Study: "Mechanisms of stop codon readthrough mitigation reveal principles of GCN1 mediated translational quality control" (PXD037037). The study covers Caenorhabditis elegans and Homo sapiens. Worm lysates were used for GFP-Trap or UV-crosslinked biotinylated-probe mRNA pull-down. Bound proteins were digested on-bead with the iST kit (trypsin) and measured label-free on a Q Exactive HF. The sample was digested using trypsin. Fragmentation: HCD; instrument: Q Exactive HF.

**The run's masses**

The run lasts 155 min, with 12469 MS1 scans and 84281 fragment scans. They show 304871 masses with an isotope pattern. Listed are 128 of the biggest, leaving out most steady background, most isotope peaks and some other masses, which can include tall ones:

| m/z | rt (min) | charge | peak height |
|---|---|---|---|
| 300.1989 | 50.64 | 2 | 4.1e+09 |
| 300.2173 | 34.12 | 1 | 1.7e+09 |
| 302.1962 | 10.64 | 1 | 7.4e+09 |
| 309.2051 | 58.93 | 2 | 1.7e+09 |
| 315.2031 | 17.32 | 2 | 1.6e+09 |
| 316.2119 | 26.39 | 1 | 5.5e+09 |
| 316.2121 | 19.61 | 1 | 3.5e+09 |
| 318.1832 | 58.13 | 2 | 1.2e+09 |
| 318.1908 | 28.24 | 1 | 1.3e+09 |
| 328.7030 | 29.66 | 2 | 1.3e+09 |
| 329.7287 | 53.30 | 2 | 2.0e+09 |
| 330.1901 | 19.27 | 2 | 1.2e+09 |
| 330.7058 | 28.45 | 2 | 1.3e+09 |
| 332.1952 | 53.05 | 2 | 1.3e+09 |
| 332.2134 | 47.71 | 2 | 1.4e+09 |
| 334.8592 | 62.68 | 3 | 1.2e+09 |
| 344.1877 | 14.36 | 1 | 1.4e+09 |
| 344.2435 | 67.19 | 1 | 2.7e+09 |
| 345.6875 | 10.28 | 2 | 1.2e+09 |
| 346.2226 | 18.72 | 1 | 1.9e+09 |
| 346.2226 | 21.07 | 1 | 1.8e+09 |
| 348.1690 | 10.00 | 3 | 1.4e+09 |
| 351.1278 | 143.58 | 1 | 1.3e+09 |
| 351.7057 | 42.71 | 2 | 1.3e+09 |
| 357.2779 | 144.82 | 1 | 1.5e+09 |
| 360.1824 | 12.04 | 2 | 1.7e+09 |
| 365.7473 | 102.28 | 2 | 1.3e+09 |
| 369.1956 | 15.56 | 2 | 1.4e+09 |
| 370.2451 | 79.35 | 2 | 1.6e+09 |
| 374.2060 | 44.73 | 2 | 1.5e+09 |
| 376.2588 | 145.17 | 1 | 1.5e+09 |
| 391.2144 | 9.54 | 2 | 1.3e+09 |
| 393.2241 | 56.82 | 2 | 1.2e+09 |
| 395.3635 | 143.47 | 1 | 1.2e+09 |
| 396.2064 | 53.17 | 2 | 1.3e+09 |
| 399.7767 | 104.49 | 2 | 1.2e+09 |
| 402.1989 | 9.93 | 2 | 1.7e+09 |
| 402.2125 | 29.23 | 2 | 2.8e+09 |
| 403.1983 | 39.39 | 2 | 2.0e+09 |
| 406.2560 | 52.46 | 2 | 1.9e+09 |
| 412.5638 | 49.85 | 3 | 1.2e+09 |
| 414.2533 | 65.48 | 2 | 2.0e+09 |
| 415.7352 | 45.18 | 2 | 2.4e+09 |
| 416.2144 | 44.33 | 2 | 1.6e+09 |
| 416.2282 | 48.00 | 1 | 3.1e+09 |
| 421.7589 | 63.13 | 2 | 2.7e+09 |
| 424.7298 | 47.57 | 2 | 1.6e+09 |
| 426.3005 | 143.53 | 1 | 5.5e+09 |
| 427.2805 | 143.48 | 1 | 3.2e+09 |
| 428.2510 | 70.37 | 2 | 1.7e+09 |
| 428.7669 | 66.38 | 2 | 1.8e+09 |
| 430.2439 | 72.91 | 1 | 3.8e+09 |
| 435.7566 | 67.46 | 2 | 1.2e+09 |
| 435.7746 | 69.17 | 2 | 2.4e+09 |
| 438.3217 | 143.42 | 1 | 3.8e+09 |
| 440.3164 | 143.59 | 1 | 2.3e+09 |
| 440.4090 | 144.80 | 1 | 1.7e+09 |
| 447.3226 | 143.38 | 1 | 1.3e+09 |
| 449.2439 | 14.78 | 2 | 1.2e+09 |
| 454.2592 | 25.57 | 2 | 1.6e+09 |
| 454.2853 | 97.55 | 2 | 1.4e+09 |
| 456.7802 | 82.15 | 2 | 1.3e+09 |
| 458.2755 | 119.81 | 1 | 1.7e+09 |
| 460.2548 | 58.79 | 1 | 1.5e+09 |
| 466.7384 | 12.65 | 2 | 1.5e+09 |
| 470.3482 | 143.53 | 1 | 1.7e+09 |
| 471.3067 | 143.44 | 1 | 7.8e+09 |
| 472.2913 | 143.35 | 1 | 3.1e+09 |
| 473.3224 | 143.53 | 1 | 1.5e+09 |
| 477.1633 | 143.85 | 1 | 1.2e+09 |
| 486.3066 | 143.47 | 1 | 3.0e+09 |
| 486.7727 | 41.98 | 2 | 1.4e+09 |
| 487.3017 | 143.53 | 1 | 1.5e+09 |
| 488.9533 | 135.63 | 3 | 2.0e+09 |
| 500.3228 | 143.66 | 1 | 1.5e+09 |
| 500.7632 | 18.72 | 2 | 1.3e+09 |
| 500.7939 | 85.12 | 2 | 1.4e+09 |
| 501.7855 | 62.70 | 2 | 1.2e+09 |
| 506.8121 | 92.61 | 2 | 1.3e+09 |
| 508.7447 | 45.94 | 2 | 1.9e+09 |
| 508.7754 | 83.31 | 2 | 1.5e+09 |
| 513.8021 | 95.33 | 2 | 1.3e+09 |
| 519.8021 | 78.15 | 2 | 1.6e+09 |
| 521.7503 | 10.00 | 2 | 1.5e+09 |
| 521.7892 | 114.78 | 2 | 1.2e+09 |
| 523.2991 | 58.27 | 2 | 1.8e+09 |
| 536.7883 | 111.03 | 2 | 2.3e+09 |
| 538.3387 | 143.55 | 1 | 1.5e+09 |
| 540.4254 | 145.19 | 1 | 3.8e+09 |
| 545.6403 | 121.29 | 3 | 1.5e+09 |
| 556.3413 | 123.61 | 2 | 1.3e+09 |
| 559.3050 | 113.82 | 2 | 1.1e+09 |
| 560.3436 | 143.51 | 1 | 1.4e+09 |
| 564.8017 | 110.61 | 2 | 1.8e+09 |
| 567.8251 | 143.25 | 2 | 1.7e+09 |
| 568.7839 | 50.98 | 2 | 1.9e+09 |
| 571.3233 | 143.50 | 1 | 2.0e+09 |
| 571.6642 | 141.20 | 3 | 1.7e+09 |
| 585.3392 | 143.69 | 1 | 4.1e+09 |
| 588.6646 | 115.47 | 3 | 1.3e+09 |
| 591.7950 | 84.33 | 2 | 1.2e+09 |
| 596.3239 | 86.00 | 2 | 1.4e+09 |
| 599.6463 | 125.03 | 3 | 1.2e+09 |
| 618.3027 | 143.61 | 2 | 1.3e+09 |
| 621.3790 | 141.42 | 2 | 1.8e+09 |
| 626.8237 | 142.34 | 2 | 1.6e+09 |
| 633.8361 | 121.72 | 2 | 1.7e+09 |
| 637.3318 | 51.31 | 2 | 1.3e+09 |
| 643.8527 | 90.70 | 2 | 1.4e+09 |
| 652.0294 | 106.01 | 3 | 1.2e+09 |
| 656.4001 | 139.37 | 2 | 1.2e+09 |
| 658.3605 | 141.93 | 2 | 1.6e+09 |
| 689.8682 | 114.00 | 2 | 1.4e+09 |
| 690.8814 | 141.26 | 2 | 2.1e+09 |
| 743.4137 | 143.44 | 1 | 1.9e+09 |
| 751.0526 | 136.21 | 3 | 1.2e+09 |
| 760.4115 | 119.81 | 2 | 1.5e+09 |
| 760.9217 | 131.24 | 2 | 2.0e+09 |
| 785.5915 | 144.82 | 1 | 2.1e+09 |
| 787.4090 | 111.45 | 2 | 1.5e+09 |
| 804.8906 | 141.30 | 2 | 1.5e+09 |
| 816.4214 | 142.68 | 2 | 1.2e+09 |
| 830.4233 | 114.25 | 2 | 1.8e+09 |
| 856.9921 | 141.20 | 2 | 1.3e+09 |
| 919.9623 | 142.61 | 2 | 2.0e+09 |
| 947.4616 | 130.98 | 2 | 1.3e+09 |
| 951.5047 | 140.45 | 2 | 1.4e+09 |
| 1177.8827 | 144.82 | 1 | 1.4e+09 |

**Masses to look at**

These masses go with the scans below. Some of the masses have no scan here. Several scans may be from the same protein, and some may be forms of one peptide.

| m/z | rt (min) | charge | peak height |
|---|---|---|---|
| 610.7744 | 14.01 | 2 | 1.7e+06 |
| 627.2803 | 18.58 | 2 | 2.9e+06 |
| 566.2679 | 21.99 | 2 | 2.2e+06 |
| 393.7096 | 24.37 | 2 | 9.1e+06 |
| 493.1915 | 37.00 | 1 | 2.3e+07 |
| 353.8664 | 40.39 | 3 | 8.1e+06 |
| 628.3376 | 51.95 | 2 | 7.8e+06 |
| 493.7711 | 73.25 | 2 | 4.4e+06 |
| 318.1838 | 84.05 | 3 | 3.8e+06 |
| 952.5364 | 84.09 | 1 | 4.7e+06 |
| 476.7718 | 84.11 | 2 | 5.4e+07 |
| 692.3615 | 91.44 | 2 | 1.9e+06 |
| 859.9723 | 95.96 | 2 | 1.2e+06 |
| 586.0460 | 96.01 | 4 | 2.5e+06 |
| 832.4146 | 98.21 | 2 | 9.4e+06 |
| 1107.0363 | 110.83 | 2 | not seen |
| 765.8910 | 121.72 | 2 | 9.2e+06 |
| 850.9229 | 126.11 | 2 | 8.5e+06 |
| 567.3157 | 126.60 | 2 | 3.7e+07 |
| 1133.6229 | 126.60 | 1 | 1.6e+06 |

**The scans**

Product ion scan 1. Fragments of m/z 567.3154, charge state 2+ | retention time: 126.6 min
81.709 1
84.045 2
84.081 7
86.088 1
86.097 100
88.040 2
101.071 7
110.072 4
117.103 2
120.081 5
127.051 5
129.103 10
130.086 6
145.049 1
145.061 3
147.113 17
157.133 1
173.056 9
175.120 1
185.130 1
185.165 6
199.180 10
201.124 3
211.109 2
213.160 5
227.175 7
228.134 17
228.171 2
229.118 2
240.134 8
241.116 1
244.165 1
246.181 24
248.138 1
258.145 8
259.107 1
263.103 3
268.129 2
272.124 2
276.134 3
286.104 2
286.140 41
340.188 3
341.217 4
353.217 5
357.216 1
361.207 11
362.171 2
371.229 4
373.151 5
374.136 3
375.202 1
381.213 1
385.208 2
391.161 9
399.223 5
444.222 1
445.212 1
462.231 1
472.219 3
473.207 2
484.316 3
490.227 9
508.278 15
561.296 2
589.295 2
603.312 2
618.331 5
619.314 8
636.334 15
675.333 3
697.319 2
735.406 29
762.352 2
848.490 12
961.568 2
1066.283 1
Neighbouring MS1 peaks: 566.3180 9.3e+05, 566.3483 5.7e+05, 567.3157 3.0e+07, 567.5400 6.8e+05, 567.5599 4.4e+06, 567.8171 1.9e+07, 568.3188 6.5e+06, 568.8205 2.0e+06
Likeliest peptide: GDLLVQFDVK
Certainty: 99%
Protein: DNaJ domain (Prokaryotic heat shock protein) (dnj-12, O45502)
Labelled peaks: L/I immonium (86.10); b3 (286.14); y6 (735.41); y2 (246.18); y1 (147.11); internal-VQ (228.13); y4 (508.28); y5 (636.33); y7 (848.49); y3 (361.21); internal-LL-CO (199.18); y1-H2O (129.10); internal-QFD (391.16); b2 (173.06); internal-VQFD (490.23); a3 (258.15); y5-NH3 (619.31); internal-LL (227.18); K-NH3 immonium (84.08); Q immonium (101.07); internal-LV-CO (185.17); y1-NH3 (130.09); F immonium (120.08); y5-H2O (618.33); internal-LV (213.16); b4 (399.22); internal-LVQ (341.22); a4 (371.23); a2 (145.06); internal-DL-CO (201.12); internal-FD (263.10); internal-QF (276.13); internal-FDV (362.17); b3-H2O (268.13); y8 (961.57); internal-DL (229.12); y2-H2O (228.17); Q-NH3 immonium (84.05); D immonium (88.04); b4-H2O (381.21); internal-VQF (375.20); internal-QF-CO (248.14)

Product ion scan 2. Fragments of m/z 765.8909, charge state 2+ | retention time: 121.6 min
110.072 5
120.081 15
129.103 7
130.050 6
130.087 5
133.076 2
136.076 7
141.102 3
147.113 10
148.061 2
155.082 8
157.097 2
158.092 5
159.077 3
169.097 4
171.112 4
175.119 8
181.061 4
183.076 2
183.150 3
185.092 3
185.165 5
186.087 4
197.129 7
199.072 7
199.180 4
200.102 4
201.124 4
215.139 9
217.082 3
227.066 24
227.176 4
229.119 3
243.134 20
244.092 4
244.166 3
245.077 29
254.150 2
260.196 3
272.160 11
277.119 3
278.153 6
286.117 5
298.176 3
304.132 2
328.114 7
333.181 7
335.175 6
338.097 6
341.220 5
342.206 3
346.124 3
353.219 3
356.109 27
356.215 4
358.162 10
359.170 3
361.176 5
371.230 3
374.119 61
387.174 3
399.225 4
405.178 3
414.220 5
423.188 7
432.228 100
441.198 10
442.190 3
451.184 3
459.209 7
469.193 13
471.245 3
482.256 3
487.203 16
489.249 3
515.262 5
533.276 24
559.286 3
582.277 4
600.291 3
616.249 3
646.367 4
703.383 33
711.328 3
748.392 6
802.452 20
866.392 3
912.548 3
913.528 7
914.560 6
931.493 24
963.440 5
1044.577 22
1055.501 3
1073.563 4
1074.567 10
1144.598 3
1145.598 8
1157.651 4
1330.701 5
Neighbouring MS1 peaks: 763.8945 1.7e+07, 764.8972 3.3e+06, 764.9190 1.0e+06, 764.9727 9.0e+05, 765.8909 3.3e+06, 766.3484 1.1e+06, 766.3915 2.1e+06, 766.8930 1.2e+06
Likeliest peptide: EDEIIEVGITPGMK
Certainty: 99%
Protein: DNaJ domain (Prokaryotic heat shock protein) (dnj-12, O45502)
Labelled peaks: y4 (432.23); b3 (374.12); y7 (703.38); b2 (245.08); b3-H2O (356.11); y5 (533.28); b2-H2O (227.07); y9 (931.49); y10 (1044.58); y8 (802.45); internal-EI (243.13); b4 (487.20); b4-H2O (469.19); internal-GIT (272.16); internal-DEI (358.16); y1 (147.11); internal-IT (215.14); internal-PG (155.08); y1-H2O (129.10); a4 (459.21); internal-IT-H2O (197.13); y3 (335.18); y2 (278.15); y5-H2O (515.26); y4-H2O (414.22); y1-NH3 (130.09); internal-II-CO (199.18); internal-EII (356.22); y11 (1157.65); internal-EV-CO (201.12); internal-II (227.18); internal-IEVG (399.23); b5-H2O (582.28); internal-GI (171.11); internal-VGIT (371.23); b5 (600.29); a2 (217.08); a3 (346.12); internal-EV (229.12); internal-DEII (471.25); internal-VG (157.10); internal-GIT-H2O (254.15)

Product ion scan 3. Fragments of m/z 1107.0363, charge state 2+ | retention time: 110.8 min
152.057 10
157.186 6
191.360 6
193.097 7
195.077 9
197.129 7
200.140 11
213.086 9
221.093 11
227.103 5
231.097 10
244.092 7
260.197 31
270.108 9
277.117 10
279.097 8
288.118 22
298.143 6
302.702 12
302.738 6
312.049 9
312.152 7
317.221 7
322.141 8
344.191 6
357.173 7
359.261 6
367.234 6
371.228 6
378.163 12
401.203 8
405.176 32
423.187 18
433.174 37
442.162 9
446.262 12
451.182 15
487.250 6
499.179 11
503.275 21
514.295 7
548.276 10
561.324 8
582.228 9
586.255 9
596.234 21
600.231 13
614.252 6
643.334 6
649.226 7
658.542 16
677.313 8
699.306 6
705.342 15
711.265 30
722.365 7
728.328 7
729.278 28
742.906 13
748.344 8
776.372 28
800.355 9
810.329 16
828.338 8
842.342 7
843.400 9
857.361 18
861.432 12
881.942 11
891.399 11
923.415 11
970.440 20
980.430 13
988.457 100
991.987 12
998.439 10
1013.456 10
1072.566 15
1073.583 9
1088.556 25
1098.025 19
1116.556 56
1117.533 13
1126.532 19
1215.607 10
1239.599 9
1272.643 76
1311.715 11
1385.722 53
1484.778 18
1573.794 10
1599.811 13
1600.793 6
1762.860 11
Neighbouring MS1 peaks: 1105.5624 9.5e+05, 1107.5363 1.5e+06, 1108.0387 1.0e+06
Likeliest peptide: ETGYYDVLGVKPDASDNELK
Certainty: 99%
Protein: DNaJ domain (Prokaryotic heat shock protein) (dnj-12, O45502)
Labelled peaks: y9 (988.46); y12 (1272.64); y10 (1116.56); y13 (1385.72); b4-H2O (433.17); y2 (260.20); b6-H2O (711.27); y7 (776.37); b6 (729.28); b3 (288.12); y4 (503.28); b5-H2O (596.23); y9-H2O (970.44); precursor-H2O 2+ (1098.03); a4 (423.19); y14 (1484.78); b7-H2O (810.33); y6 (705.34); b4 (451.18); y14 2+ (742.91); y15 (1599.81); b9-H2O (980.43); internal-YDV (378.16); y18 2+ (991.99); y16 (1762.86); b8-H2O (923.42); y8 (891.40); internal-GY (221.09); y16 2+ (881.94); internal-GYYD (499.18); b2 (231.10); b9 (998.44); y11 (1215.61); internal-YYD (442.16); b3-H2O (270.11); b2-H2O (213.09); b7 (828.34); internal-YD (279.10); internal-TGY (322.14); internal-NE (244.09); internal-NEL (357.17); internal-GY-CO (193.10); b5 (614.25); y3-H2O (371.23)

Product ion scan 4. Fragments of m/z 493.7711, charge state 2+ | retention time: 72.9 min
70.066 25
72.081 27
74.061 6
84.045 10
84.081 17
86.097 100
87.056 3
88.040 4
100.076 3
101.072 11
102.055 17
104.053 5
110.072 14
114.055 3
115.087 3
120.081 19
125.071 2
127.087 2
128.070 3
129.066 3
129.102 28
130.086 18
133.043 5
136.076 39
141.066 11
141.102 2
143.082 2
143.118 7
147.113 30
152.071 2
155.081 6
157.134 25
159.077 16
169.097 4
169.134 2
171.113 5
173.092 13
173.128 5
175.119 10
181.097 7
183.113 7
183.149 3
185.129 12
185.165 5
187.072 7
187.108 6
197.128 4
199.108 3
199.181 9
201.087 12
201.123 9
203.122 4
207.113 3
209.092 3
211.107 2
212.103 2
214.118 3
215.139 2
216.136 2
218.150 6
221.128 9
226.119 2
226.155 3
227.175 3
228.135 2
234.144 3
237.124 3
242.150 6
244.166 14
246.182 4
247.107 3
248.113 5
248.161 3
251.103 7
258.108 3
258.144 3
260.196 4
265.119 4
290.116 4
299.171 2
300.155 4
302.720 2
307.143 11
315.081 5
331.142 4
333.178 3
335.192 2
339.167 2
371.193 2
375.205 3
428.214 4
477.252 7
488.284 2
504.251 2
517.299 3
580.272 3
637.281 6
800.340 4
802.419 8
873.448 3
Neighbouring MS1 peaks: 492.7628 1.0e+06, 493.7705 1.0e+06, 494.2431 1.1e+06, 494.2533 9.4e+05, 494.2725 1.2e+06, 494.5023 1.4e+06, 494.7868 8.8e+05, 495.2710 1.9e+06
Likeliest peptide: LAGLQEMPK
Certainty: 99%
Protein: Suppressor of PAr-Two defect (spat-2, A0A8S4Q9K5)
Labelled peaks: L/I immonium (86.10); y1 (147.11); y1-H2O (129.10); P immonium (70.07); a2 (157.13); y1-NH3 (130.09); E immonium (102.06); K-NH3 immonium (84.08); y2 (244.17); b2 (185.13); Q immonium (101.07); E-H2O immonium (84.05); y7 (802.42); b3 (242.15); M immonium (104.05); internal-GLQE (428.21); y3 (375.21); y8 (873.45); y2-H2O (226.16); y4 (504.25); internal-GLQ (299.17); internal-LQE (371.19)

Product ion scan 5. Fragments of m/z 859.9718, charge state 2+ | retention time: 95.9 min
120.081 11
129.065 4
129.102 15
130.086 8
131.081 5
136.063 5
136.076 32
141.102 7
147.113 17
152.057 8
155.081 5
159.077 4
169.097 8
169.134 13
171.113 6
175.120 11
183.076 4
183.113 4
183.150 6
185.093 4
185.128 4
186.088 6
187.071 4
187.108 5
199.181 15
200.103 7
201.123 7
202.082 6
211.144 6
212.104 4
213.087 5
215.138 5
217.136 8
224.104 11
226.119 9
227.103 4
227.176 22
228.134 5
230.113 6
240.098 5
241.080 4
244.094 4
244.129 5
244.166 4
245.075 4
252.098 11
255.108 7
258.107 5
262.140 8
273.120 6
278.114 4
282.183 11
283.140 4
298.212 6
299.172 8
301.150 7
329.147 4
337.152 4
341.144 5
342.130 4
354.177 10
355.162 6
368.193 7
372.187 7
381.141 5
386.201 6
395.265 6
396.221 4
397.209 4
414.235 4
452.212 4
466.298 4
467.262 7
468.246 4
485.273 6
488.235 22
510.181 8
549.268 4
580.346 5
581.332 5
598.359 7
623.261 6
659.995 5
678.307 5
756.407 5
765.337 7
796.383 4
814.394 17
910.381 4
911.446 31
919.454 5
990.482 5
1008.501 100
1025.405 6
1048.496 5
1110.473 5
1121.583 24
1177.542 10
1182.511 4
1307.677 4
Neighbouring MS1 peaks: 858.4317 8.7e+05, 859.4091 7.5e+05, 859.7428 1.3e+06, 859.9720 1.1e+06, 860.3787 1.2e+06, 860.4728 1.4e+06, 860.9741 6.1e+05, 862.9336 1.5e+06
Likeliest peptide: ILANSVLPPPQEESPK
Certainty: 99%
Protein: Suppressor of PAr-Two defect (spat-2, A0A8S4Q9K5)
Labelled peaks: y9 (1008.50); y8 (911.45); y10 (1121.58); b2 (227.18); y7 (814.39); y1 (147.11); y1-H2O (129.10); a2 (199.18); y1-NH3 (130.09); internal-LAN (299.17); internal-ANS-H2O (255.11); internal-NSV (301.15); internal-ANSV (372.19); b6 (598.36); internal-LANS (386.20); internal-ANS (273.12); internal-PQE (355.16); b3 (298.21); internal-PPPQEE (678.31); b6-H2O (580.35); b6-NH3 (581.33); y9-H2O (990.48); y12 (1307.68); y2 (244.17); internal-PPQE (452.21); y7-H2O (796.38); internal-PQE-H2O (337.15); internal-PPPQE (549.27); internal-NSV-H2O (283.14); internal-NSVL (414.24)

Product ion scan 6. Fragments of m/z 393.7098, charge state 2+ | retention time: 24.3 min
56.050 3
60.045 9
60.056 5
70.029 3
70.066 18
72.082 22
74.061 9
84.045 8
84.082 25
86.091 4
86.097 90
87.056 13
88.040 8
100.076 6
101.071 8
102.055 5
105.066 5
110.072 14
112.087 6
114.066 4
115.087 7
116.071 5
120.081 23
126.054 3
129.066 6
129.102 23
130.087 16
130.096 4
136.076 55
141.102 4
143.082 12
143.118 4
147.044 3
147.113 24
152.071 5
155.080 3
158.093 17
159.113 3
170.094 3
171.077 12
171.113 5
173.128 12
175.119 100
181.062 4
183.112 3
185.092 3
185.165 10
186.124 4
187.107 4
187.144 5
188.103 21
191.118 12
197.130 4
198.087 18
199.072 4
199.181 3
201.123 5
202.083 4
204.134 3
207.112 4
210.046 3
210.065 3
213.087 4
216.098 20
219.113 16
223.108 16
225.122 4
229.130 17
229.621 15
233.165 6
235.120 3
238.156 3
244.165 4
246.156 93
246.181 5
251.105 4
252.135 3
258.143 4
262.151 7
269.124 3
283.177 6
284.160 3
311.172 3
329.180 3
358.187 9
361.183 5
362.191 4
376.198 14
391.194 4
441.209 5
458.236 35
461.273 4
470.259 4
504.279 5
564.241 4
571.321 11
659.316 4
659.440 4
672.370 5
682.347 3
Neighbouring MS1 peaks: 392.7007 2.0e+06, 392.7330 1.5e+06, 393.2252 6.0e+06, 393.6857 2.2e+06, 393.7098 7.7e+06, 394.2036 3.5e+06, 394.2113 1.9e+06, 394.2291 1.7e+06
Likeliest peptide: NTLPDAR
Certainty: 99%
Protein: Suppressor of PAr-Two defect (spat-2, A0A8S4Q9K5)
Labelled peaks: y1 (175.12); y2 (246.16); L/I immonium (86.10); y4 (458.24); a2 (188.10); b2 (216.10); b2-H2O (198.09); P immonium (70.07); y1-NH3 (158.09); y2-NH3 (229.13); y4 2+ (229.62); a1 (87.06); y5 (571.32); T immonium (74.06); D immonium (88.04); R-NH3 immonium (112.09); y3 (361.18); y4-NH3 (441.21); y6 (672.37); internal-PD (213.09); b2-NH3 (199.07); b3 (329.18); b3-H2O (311.17); internal-PD-CO (185.09)

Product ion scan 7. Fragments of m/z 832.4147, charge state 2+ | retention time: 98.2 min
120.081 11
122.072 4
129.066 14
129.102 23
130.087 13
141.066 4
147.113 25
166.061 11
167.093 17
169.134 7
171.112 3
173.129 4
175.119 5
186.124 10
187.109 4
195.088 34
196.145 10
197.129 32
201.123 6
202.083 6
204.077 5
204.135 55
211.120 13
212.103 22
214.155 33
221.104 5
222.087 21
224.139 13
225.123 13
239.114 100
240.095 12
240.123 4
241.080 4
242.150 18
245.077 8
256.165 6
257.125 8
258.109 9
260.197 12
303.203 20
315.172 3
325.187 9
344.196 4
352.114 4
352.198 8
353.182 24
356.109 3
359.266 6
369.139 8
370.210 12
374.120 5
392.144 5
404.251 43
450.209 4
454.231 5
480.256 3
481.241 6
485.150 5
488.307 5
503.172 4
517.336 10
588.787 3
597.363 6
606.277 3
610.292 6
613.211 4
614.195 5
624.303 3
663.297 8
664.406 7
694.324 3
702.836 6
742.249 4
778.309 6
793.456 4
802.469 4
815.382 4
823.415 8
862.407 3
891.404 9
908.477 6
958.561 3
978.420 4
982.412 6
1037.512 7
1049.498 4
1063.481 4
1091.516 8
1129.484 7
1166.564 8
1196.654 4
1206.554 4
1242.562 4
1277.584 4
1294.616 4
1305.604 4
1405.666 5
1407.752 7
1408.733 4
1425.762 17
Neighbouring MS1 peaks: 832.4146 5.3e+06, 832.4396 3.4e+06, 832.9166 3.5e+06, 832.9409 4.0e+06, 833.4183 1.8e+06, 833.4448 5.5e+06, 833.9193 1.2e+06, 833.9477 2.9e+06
Likeliest peptide: QLQQEEDEFITVGK
Certainty: 99%
Protein: Suppressor of PAr-Two defect (spat-2, A0A8S4Q9K5)
Labelled peaks: y2 (204.14); y4 (404.25); a2 (214.16); y1 (147.11); b3-NH3 (353.18); y1-H2O (129.10); y3 (303.20); b2 (242.15); b2-NH3 (225.12); y1-NH3 (130.09); b2-H2O (224.14); b3 (370.21); F immonium (120.08); y5 (517.34); y2-H2O (186.12); precursor-H2O 2+ (823.42); y10 (1166.56); b3-H2O (352.20); b9-H2O (1129.48); y6 (664.41); y9 (1037.51); b8-H2O (982.41); y8 (908.48); b4-NH3 (481.24); y12-H2O 2+ (702.84); internal-DEF (392.14); internal-EED (374.12); y11-NH3 (1277.58); y11 (1294.62); y2-NH3 (187.11); b10-H2O (1242.56); b4-H2O (480.26); internal-EED-H2O (356.11)

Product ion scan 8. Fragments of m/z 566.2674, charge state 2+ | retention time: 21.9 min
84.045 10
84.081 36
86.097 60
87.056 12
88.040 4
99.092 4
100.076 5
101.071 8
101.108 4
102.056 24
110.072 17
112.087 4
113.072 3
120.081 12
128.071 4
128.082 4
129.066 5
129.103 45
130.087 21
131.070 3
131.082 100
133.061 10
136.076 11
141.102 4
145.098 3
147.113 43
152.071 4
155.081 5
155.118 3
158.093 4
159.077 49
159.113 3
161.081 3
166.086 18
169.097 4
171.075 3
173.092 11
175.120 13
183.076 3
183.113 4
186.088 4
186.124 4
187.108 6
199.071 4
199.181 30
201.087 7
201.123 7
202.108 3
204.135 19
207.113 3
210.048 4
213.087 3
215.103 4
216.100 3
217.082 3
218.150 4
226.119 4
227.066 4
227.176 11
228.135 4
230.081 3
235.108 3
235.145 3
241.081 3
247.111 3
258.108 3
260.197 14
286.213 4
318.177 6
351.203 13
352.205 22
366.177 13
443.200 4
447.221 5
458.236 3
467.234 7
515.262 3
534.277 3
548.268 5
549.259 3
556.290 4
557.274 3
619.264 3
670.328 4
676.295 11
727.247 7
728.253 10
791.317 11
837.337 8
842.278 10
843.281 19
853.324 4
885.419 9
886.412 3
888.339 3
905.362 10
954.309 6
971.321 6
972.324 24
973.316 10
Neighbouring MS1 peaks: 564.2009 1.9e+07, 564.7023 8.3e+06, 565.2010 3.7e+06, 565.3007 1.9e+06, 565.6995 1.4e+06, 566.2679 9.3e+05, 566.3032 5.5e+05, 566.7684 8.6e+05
Likeliest peptide: unknown

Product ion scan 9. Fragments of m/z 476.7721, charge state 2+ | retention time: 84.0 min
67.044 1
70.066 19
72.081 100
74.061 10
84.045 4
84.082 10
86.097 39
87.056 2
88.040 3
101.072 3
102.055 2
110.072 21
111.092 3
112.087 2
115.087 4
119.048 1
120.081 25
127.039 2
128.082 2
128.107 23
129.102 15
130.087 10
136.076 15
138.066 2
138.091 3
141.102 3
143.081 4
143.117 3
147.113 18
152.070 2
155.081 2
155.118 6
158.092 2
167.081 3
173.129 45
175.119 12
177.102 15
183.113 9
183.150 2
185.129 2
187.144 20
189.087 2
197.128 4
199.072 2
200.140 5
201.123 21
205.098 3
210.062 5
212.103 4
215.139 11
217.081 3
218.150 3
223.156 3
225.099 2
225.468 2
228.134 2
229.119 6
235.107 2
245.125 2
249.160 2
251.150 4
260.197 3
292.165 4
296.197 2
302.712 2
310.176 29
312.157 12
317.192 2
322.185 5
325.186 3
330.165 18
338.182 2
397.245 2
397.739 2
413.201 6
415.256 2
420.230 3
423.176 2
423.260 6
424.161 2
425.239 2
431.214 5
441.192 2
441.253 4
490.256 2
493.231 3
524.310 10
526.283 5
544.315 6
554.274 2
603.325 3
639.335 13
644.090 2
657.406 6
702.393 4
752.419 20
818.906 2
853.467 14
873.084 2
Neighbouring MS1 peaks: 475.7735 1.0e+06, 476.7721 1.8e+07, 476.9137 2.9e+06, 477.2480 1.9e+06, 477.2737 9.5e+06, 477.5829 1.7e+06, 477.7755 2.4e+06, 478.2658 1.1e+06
Likeliest peptide: VTLDTLYK
Certainty: 99%
Protein: DNaJ domain (Prokaryotic heat shock protein) (dnj-12, O45502)
Labelled peaks: V immonium (72.08); a2 (173.13); L/I immonium (86.10); y2 (310.18); b2 (201.12); y6 (752.42); internal-TL-CO (187.14); internal-TLD (330.17); y1 (147.11); Y immonium (136.08); y1-H2O (129.10); y7 (853.47); y5 (639.34); internal-TLD-H2O (312.16); internal-TL (215.14); T immonium (74.06); y1-NH3 (130.09); K-NH3 immonium (84.08); y4 (524.31); b2-H2O (183.11); internal-LD (229.12); y3 (423.26); internal-TLDT (431.21); internal-TL-H2O (197.13); y2-H2O (292.17); internal-DT (217.08); internal-DTLY (493.23); D immonium (88.04); internal-DT-H2O (199.07); internal-DT-CO (189.09); b3-H2O (296.20)

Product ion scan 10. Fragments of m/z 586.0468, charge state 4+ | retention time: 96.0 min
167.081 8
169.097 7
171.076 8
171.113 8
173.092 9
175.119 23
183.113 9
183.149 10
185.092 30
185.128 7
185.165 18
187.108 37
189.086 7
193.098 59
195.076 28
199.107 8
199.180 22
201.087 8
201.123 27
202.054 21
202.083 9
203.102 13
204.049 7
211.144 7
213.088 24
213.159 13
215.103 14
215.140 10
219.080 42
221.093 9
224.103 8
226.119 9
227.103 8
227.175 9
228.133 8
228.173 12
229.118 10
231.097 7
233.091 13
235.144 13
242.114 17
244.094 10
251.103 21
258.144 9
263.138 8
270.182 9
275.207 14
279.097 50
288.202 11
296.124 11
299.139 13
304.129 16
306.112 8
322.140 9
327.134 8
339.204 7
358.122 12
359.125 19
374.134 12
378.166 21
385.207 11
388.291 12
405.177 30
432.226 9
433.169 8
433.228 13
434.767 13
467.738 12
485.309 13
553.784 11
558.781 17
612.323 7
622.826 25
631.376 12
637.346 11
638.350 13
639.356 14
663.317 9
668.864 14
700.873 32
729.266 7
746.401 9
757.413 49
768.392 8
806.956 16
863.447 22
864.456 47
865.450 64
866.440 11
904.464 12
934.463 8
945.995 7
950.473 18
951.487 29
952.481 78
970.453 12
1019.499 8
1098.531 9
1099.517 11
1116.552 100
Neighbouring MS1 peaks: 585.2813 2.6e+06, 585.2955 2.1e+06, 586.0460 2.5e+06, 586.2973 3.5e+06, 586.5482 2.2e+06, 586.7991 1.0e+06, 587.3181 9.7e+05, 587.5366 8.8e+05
Relative to scan 3, the neutral mass is about 128.10 Da heavier. Shared peaks include that scan's b2 and b6. Moved by the same mass: that scan's y2 to 388.29 (y3 here), y4 to 631.38 (y5 here), y7 to 904.46 (y8 here), y8 to 1019.50 (y9 here), y9 to 1116.55 (y10 here).
Likeliest peptide: ETGYYDVLGVKPDASDNELKK
Certainty: 99%
Protein: DNaJ domain (Prokaryotic heat shock protein) (dnj-12, O45502)
Labelled peaks: y10 (1116.55); y14 2+ (757.41); y16 2+ (864.46); y13 2+ (700.87); y11 2+ (622.83); b2-H2O (213.09); internal-YDV (378.17); y10 2+ (558.78); y15 2+ (806.96); internal-TGY-H2O (304.13); y2 (275.21); a2 (203.10); y5 (631.38); y3 (388.29); y8 (904.46); y20 4+ (553.78); internal-DVLG (385.21); y10-NH3 (1099.52); y10-H2O (1098.53); internal-TGY (322.14); internal-VLG (270.18); y6 (746.40); b4-H2O (433.17); y9 (1019.50); y17 2+ (946.00); b2 (231.10); b6 (729.27)

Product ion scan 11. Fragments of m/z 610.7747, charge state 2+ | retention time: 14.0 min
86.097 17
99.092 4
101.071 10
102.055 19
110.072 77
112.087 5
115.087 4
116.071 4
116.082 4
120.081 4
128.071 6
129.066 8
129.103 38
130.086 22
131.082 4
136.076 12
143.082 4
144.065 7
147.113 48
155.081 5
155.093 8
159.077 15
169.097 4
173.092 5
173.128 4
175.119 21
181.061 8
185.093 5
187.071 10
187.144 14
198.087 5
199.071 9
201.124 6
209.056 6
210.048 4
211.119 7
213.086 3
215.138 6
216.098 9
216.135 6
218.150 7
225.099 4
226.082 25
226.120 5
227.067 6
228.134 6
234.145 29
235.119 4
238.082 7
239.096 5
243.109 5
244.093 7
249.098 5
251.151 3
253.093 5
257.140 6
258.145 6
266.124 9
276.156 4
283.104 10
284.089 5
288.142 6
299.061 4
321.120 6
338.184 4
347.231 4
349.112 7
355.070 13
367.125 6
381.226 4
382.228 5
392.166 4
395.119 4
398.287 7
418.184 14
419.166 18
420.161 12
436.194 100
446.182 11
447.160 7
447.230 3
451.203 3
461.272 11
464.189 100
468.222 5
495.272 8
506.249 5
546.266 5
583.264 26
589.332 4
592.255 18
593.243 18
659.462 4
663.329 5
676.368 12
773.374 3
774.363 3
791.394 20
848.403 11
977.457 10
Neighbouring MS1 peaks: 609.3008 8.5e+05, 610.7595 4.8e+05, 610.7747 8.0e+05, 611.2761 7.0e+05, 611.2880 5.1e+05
Likeliest peptide: ENGEDSQNLSK
Certainty: 99%
Protein: Suppressor of PAr-Two defect (spat-2, A0A8S4Q9K5)
Labelled peaks: y1 (147.11); y1-H2O (129.10); y2 (234.15); b2-H2O (226.08); y1-NH3 (130.09); y7 (791.39); a1 (102.06); L/I immonium (86.10); y6 (676.37); y4 (461.27); Q immonium (101.07); b3-H2O (283.10); y9 (977.46); a2 (216.10); b2 (244.09); b2-NH3 (227.07); y2-H2O (216.14); b3-NH3 (284.09); y5 (589.33); y3 (347.23); y7-NH3 (774.36); y7-H2O (773.37)

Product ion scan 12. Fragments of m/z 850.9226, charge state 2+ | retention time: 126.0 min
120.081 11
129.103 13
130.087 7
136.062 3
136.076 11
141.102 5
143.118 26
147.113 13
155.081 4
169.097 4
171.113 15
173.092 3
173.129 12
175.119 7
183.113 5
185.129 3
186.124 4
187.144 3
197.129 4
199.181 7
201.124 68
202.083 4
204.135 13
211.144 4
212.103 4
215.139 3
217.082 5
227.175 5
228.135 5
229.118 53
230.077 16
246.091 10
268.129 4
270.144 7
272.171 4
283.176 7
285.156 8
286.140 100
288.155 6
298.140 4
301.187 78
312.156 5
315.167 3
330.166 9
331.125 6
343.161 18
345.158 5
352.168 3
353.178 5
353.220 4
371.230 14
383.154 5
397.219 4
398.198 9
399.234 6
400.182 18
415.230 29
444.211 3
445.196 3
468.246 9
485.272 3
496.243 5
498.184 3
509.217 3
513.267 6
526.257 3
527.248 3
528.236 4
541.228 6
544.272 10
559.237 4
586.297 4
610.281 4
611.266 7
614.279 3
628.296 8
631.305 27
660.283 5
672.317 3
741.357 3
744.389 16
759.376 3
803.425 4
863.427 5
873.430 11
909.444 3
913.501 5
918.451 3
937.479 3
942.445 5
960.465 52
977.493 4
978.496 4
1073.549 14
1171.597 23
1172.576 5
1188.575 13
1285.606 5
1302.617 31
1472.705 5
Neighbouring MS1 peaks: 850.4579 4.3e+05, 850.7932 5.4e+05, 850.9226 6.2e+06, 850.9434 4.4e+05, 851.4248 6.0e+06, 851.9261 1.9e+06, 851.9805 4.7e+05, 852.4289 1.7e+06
Likeliest peptide: DLGINDISELSENPGK
Certainty: 99%
Protein: Suppressor of PAr-Two defect (spat-2, A0A8S4Q9K5)
Labelled peaks: b3 (286.14); y3 (301.19); a2 (201.12); b2 (229.12); y9 (960.47); y12 (1302.62); y4 (415.23); y6 (631.31); internal-LG-CO (143.12); internal-IND (343.16); internal-GIND (400.18); y7 (744.39); internal-ND (230.08); internal-LG (171.11); y10 (1073.55); y1 (147.11); y2 (204.14); y1-H2O (129.10); y11 (1188.58); y8 (873.43); y5 (544.27); internal-ISE (330.17); b6 (628.30); internal-GIN (285.16); b6-NH3 (611.27); y3-H2O (283.18); y1-NH3 (130.09); b5 (513.27); internal-SEN (331.13); internal-SE (217.08); internal-ISE-H2O (312.16); b5-NH3 (496.24); internal-IN (228.14); y9-H2O (942.45); y4-H2O (397.22); b6-H2O (610.28); internal-ND-CO (202.08); internal-PG (155.08); y2-H2O (186.12); internal-NP (212.10); b3-H2O (268.13); y6-NH3 (614.28); a5 (485.27); internal-DISE (445.20); y5-H2O (526.26); internal-LSEN (444.21); y5-NH3 (527.25)

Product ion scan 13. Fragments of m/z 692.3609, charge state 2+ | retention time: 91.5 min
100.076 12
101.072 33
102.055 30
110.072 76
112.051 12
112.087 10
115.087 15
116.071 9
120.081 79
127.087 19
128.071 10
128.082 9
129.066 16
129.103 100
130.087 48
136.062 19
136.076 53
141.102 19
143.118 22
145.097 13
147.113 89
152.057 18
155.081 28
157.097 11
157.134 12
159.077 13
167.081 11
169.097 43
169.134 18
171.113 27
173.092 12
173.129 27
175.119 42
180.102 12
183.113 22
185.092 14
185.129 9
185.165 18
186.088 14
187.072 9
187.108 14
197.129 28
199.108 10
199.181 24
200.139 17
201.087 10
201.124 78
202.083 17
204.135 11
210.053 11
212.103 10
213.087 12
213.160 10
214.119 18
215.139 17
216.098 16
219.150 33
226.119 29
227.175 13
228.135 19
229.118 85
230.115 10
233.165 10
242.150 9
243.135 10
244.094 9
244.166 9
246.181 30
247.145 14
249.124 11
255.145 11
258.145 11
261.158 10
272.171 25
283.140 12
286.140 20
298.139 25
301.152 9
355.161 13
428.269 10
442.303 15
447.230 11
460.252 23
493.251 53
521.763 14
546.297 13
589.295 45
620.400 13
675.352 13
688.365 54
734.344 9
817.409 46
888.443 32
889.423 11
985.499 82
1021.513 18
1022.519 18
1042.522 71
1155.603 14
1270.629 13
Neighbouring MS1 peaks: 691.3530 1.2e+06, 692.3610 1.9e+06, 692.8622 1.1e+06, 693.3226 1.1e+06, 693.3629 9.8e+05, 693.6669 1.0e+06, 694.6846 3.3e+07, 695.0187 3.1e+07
Likeliest peptide: IDLGPAEVESTPR
Certainty: 99%
Protein: Protein TALPID3 (CELE_F26G5.1, H2KYD9)
Labelled peaks: b2 (229.12); y9 (985.50); a2 (201.12); y10 (1042.52); y6 (688.37); y9 2+ (493.25); y7 (817.41); y5 (589.30); y1 (175.12); y8 (888.44); E immonium (102.06); internal-GPA (226.12); y2 (272.17); internal-PAE (298.14); y4 (460.25); internal-DLG (286.14); y11 (1155.60); y10 2+ (521.76); internal-GPAE (355.16); y12 (1270.63); y2-NH3 (255.15); R-NH3 immonium (112.09)

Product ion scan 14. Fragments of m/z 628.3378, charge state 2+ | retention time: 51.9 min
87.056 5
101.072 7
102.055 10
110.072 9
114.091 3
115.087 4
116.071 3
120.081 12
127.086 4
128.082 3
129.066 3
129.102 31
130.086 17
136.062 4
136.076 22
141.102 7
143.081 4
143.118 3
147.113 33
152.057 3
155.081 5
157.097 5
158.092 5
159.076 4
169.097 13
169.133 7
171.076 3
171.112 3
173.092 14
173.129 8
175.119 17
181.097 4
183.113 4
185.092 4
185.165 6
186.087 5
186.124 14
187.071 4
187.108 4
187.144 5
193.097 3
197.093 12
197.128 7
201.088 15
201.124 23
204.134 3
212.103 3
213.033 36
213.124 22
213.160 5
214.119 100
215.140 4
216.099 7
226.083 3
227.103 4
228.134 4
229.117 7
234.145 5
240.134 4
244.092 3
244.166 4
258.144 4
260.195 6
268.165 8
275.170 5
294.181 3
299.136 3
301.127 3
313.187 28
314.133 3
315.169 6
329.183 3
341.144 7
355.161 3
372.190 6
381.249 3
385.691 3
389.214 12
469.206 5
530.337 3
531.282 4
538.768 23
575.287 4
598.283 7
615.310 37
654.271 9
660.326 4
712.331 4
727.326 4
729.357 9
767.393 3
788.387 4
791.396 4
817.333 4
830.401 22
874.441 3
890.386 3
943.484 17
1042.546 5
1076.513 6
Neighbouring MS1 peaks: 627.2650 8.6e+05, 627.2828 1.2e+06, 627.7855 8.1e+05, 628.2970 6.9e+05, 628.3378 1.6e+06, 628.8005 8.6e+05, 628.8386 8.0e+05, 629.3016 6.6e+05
Likeliest peptide: VNVLTNPENQK
Certainty: 99%
Protein: CULT domain-containing protein (CELE_R08B4.3, Q9XVW5)
Labelled peaks: b2 (214.12); y5 (615.31); y1 (147.11); y1-H2O (129.10); b3 (313.19); y7 (830.40); y1-NH3 (130.09); y8 (943.48); a2 (186.12); b2-NH3 (197.09); y3 (389.21); E immonium (102.06); y6 (729.36); y5-NH3 (598.28); Q immonium (101.07); internal-NPE (341.14); y3-NH3 (372.19); y9 (1042.55); N immonium (87.06); y2 (275.17); internal-PENQ (469.21); y2-NH3 (258.14); y6-NH3 (712.33); internal-LTN (329.18)

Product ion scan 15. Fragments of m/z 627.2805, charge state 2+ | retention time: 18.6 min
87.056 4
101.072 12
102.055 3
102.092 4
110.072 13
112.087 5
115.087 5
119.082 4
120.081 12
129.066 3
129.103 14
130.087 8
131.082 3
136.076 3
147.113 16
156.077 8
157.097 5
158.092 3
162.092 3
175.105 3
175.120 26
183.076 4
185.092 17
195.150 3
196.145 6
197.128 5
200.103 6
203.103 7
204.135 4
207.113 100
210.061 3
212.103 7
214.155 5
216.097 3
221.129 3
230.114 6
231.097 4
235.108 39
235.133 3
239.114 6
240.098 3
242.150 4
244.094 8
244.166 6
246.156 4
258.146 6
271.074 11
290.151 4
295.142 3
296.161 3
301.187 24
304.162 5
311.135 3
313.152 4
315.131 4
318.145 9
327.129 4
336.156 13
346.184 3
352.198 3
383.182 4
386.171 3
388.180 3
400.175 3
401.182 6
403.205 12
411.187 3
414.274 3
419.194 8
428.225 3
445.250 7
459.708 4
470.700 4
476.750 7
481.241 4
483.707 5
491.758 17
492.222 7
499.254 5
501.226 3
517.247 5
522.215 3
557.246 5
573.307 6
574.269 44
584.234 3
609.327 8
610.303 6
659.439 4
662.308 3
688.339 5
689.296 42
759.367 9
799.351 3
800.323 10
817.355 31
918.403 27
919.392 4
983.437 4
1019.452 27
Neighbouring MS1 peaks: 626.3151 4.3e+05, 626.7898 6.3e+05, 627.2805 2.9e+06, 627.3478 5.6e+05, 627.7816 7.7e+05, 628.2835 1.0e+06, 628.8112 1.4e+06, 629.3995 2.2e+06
Likeliest peptide: SFTTQDGNGGNR
Certainty: 99%
Protein: Suppressor of PAr-Two defect (spat-2, A0A8S4Q9K5)
Labelled peaks: a2 (207.11); y6 (574.27); y7 (689.30); b2 (235.11); y8 (817.36); y10 (1019.45); y9 (918.40); y1 (175.12); internal-TT-H2O (185.09); b3 (336.16); y4 (403.21); F immonium (120.08); Q immonium (101.07); y8-NH3 (800.32); b3-H2O (318.15); b4-H2O (419.19); internal-QD (244.09); internal-TT (203.10); internal-TQ-H2O (212.10); internal-TQ (230.11); y5 (517.25); R-NH3 immonium (112.09); y6-NH3 (557.25); N immonium (87.06); y9 2+ (459.71); y1-NH3 (158.09); y3 (346.18); y8-H2O 2+ (400.18); internal-QD-CO (216.10); y8-H2O (799.35); y10-H2O 2+ (501.23)

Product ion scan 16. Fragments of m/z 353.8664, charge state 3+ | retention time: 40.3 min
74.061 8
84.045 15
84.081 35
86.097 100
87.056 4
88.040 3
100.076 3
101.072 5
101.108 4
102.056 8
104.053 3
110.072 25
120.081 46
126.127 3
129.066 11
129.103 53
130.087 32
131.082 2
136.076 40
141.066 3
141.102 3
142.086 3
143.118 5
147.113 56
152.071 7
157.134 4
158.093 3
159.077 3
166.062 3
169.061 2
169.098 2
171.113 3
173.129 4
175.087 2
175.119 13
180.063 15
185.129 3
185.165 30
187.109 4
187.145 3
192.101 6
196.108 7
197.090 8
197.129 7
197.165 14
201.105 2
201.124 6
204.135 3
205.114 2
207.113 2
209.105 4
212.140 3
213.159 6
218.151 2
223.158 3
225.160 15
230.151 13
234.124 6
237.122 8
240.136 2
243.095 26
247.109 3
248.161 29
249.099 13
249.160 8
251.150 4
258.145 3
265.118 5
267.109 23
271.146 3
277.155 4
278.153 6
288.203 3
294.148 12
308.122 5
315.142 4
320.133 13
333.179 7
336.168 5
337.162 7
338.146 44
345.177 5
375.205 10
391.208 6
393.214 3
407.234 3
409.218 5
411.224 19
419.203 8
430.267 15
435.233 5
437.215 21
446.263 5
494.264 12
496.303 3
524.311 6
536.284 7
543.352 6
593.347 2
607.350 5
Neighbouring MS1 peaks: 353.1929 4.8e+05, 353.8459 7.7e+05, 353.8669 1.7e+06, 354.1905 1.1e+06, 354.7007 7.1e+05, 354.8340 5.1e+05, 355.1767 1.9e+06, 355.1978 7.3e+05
Likeliest peptide: EHAVVLYTK
Certainty: 99%
Protein: Glutaredoxin domain-containing protein (glrx-22, Q3Y400)
Labelled peaks: L/I immonium (86.10); y1 (147.11); y1-H2O (129.10); b3 (338.15); Y immonium (136.08); K-NH3 immonium (84.08); y1-NH3 (130.09); internal-VL-CO (185.17); y2 (248.16); H immonium (110.07); b2 (267.11); b4 (437.22); y3 (411.22); E-H2O immonium (84.05); y2-H2O (230.15); b3-H2O (320.13); b2-H2O (249.10); a1 (102.06); internal-LY-CO (249.16); y1 2+ (74.06); internal-YT-CO (237.12); b4-H2O (419.20); b5 (536.28); internal-VL (213.16); y4 (524.31); a4 (409.22); internal-AV-CO (143.12); internal-YT (265.12); internal-LY (277.16); internal-HA (209.11); K immonium (101.11); y3-H2O (393.21); internal-YT-H2O (247.11); internal-AV (171.11)

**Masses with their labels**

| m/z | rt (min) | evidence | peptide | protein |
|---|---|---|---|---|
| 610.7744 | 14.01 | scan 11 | ENGEDSQNLSK | spat-2 |
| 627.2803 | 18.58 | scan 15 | SFTTQDGNGGNR | spat-2 |
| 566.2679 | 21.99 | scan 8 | unknown | - |
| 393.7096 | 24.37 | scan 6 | NTLPDAR | spat-2 |
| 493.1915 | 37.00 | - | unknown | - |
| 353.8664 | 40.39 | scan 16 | EHAVVLYTK | glrx-22 |
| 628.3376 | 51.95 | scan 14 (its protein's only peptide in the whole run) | VNVLTNPENQK | CULT domain-containing protein (Q9XVW5) (rests on one peptide) |
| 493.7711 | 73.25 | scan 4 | LAGLQEMPK | spat-2 |
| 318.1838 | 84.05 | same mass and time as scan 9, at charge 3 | VTLDTLYK | dnj-12 |
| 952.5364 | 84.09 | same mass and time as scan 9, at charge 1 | VTLDTLYK | dnj-12 |
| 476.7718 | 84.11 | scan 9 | VTLDTLYK | dnj-12 |
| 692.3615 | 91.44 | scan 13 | IDLGPAEVESTPR | Protein TALPID3 (H2KYD9) |
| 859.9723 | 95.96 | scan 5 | ILANSVLPPPQEESPK | spat-2 |
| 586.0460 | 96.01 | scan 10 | ETGYYDVLGVKPDASDNELKK | dnj-12 |
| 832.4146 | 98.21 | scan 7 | QLQQEEDEFITVGK | spat-2 |
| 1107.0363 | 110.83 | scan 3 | ETGYYDVLGVKPDASDNELK | dnj-12 |
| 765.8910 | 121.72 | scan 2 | EDEIIEVGITPGMK | dnj-12 |
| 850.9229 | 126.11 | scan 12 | DLGINDISELSENPGK | spat-2 |
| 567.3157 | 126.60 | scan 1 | GDLLVQFDVK | dnj-12 |
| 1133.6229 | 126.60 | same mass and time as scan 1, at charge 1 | GDLLVQFDVK | dnj-12 |

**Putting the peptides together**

- Scans 1, 2, 3, 9 and 10: 5 peptides of DNaJ domain (Prokaryotic heat shock protein) (dnj-12, O45502). These scans cover residues 4-24, 115-122, 205-218 and 320-329 of its 402 residues.
- Scans 4, 5, 6, 7, 11, 12 and 15: 7 peptides of Suppressor of PAr-Two defect (spat-2, A0A8S4Q9K5). These scans cover residues 417-432, 463-473, 477-492, 632-645, 677-683 and 885-905 of its 944 residues.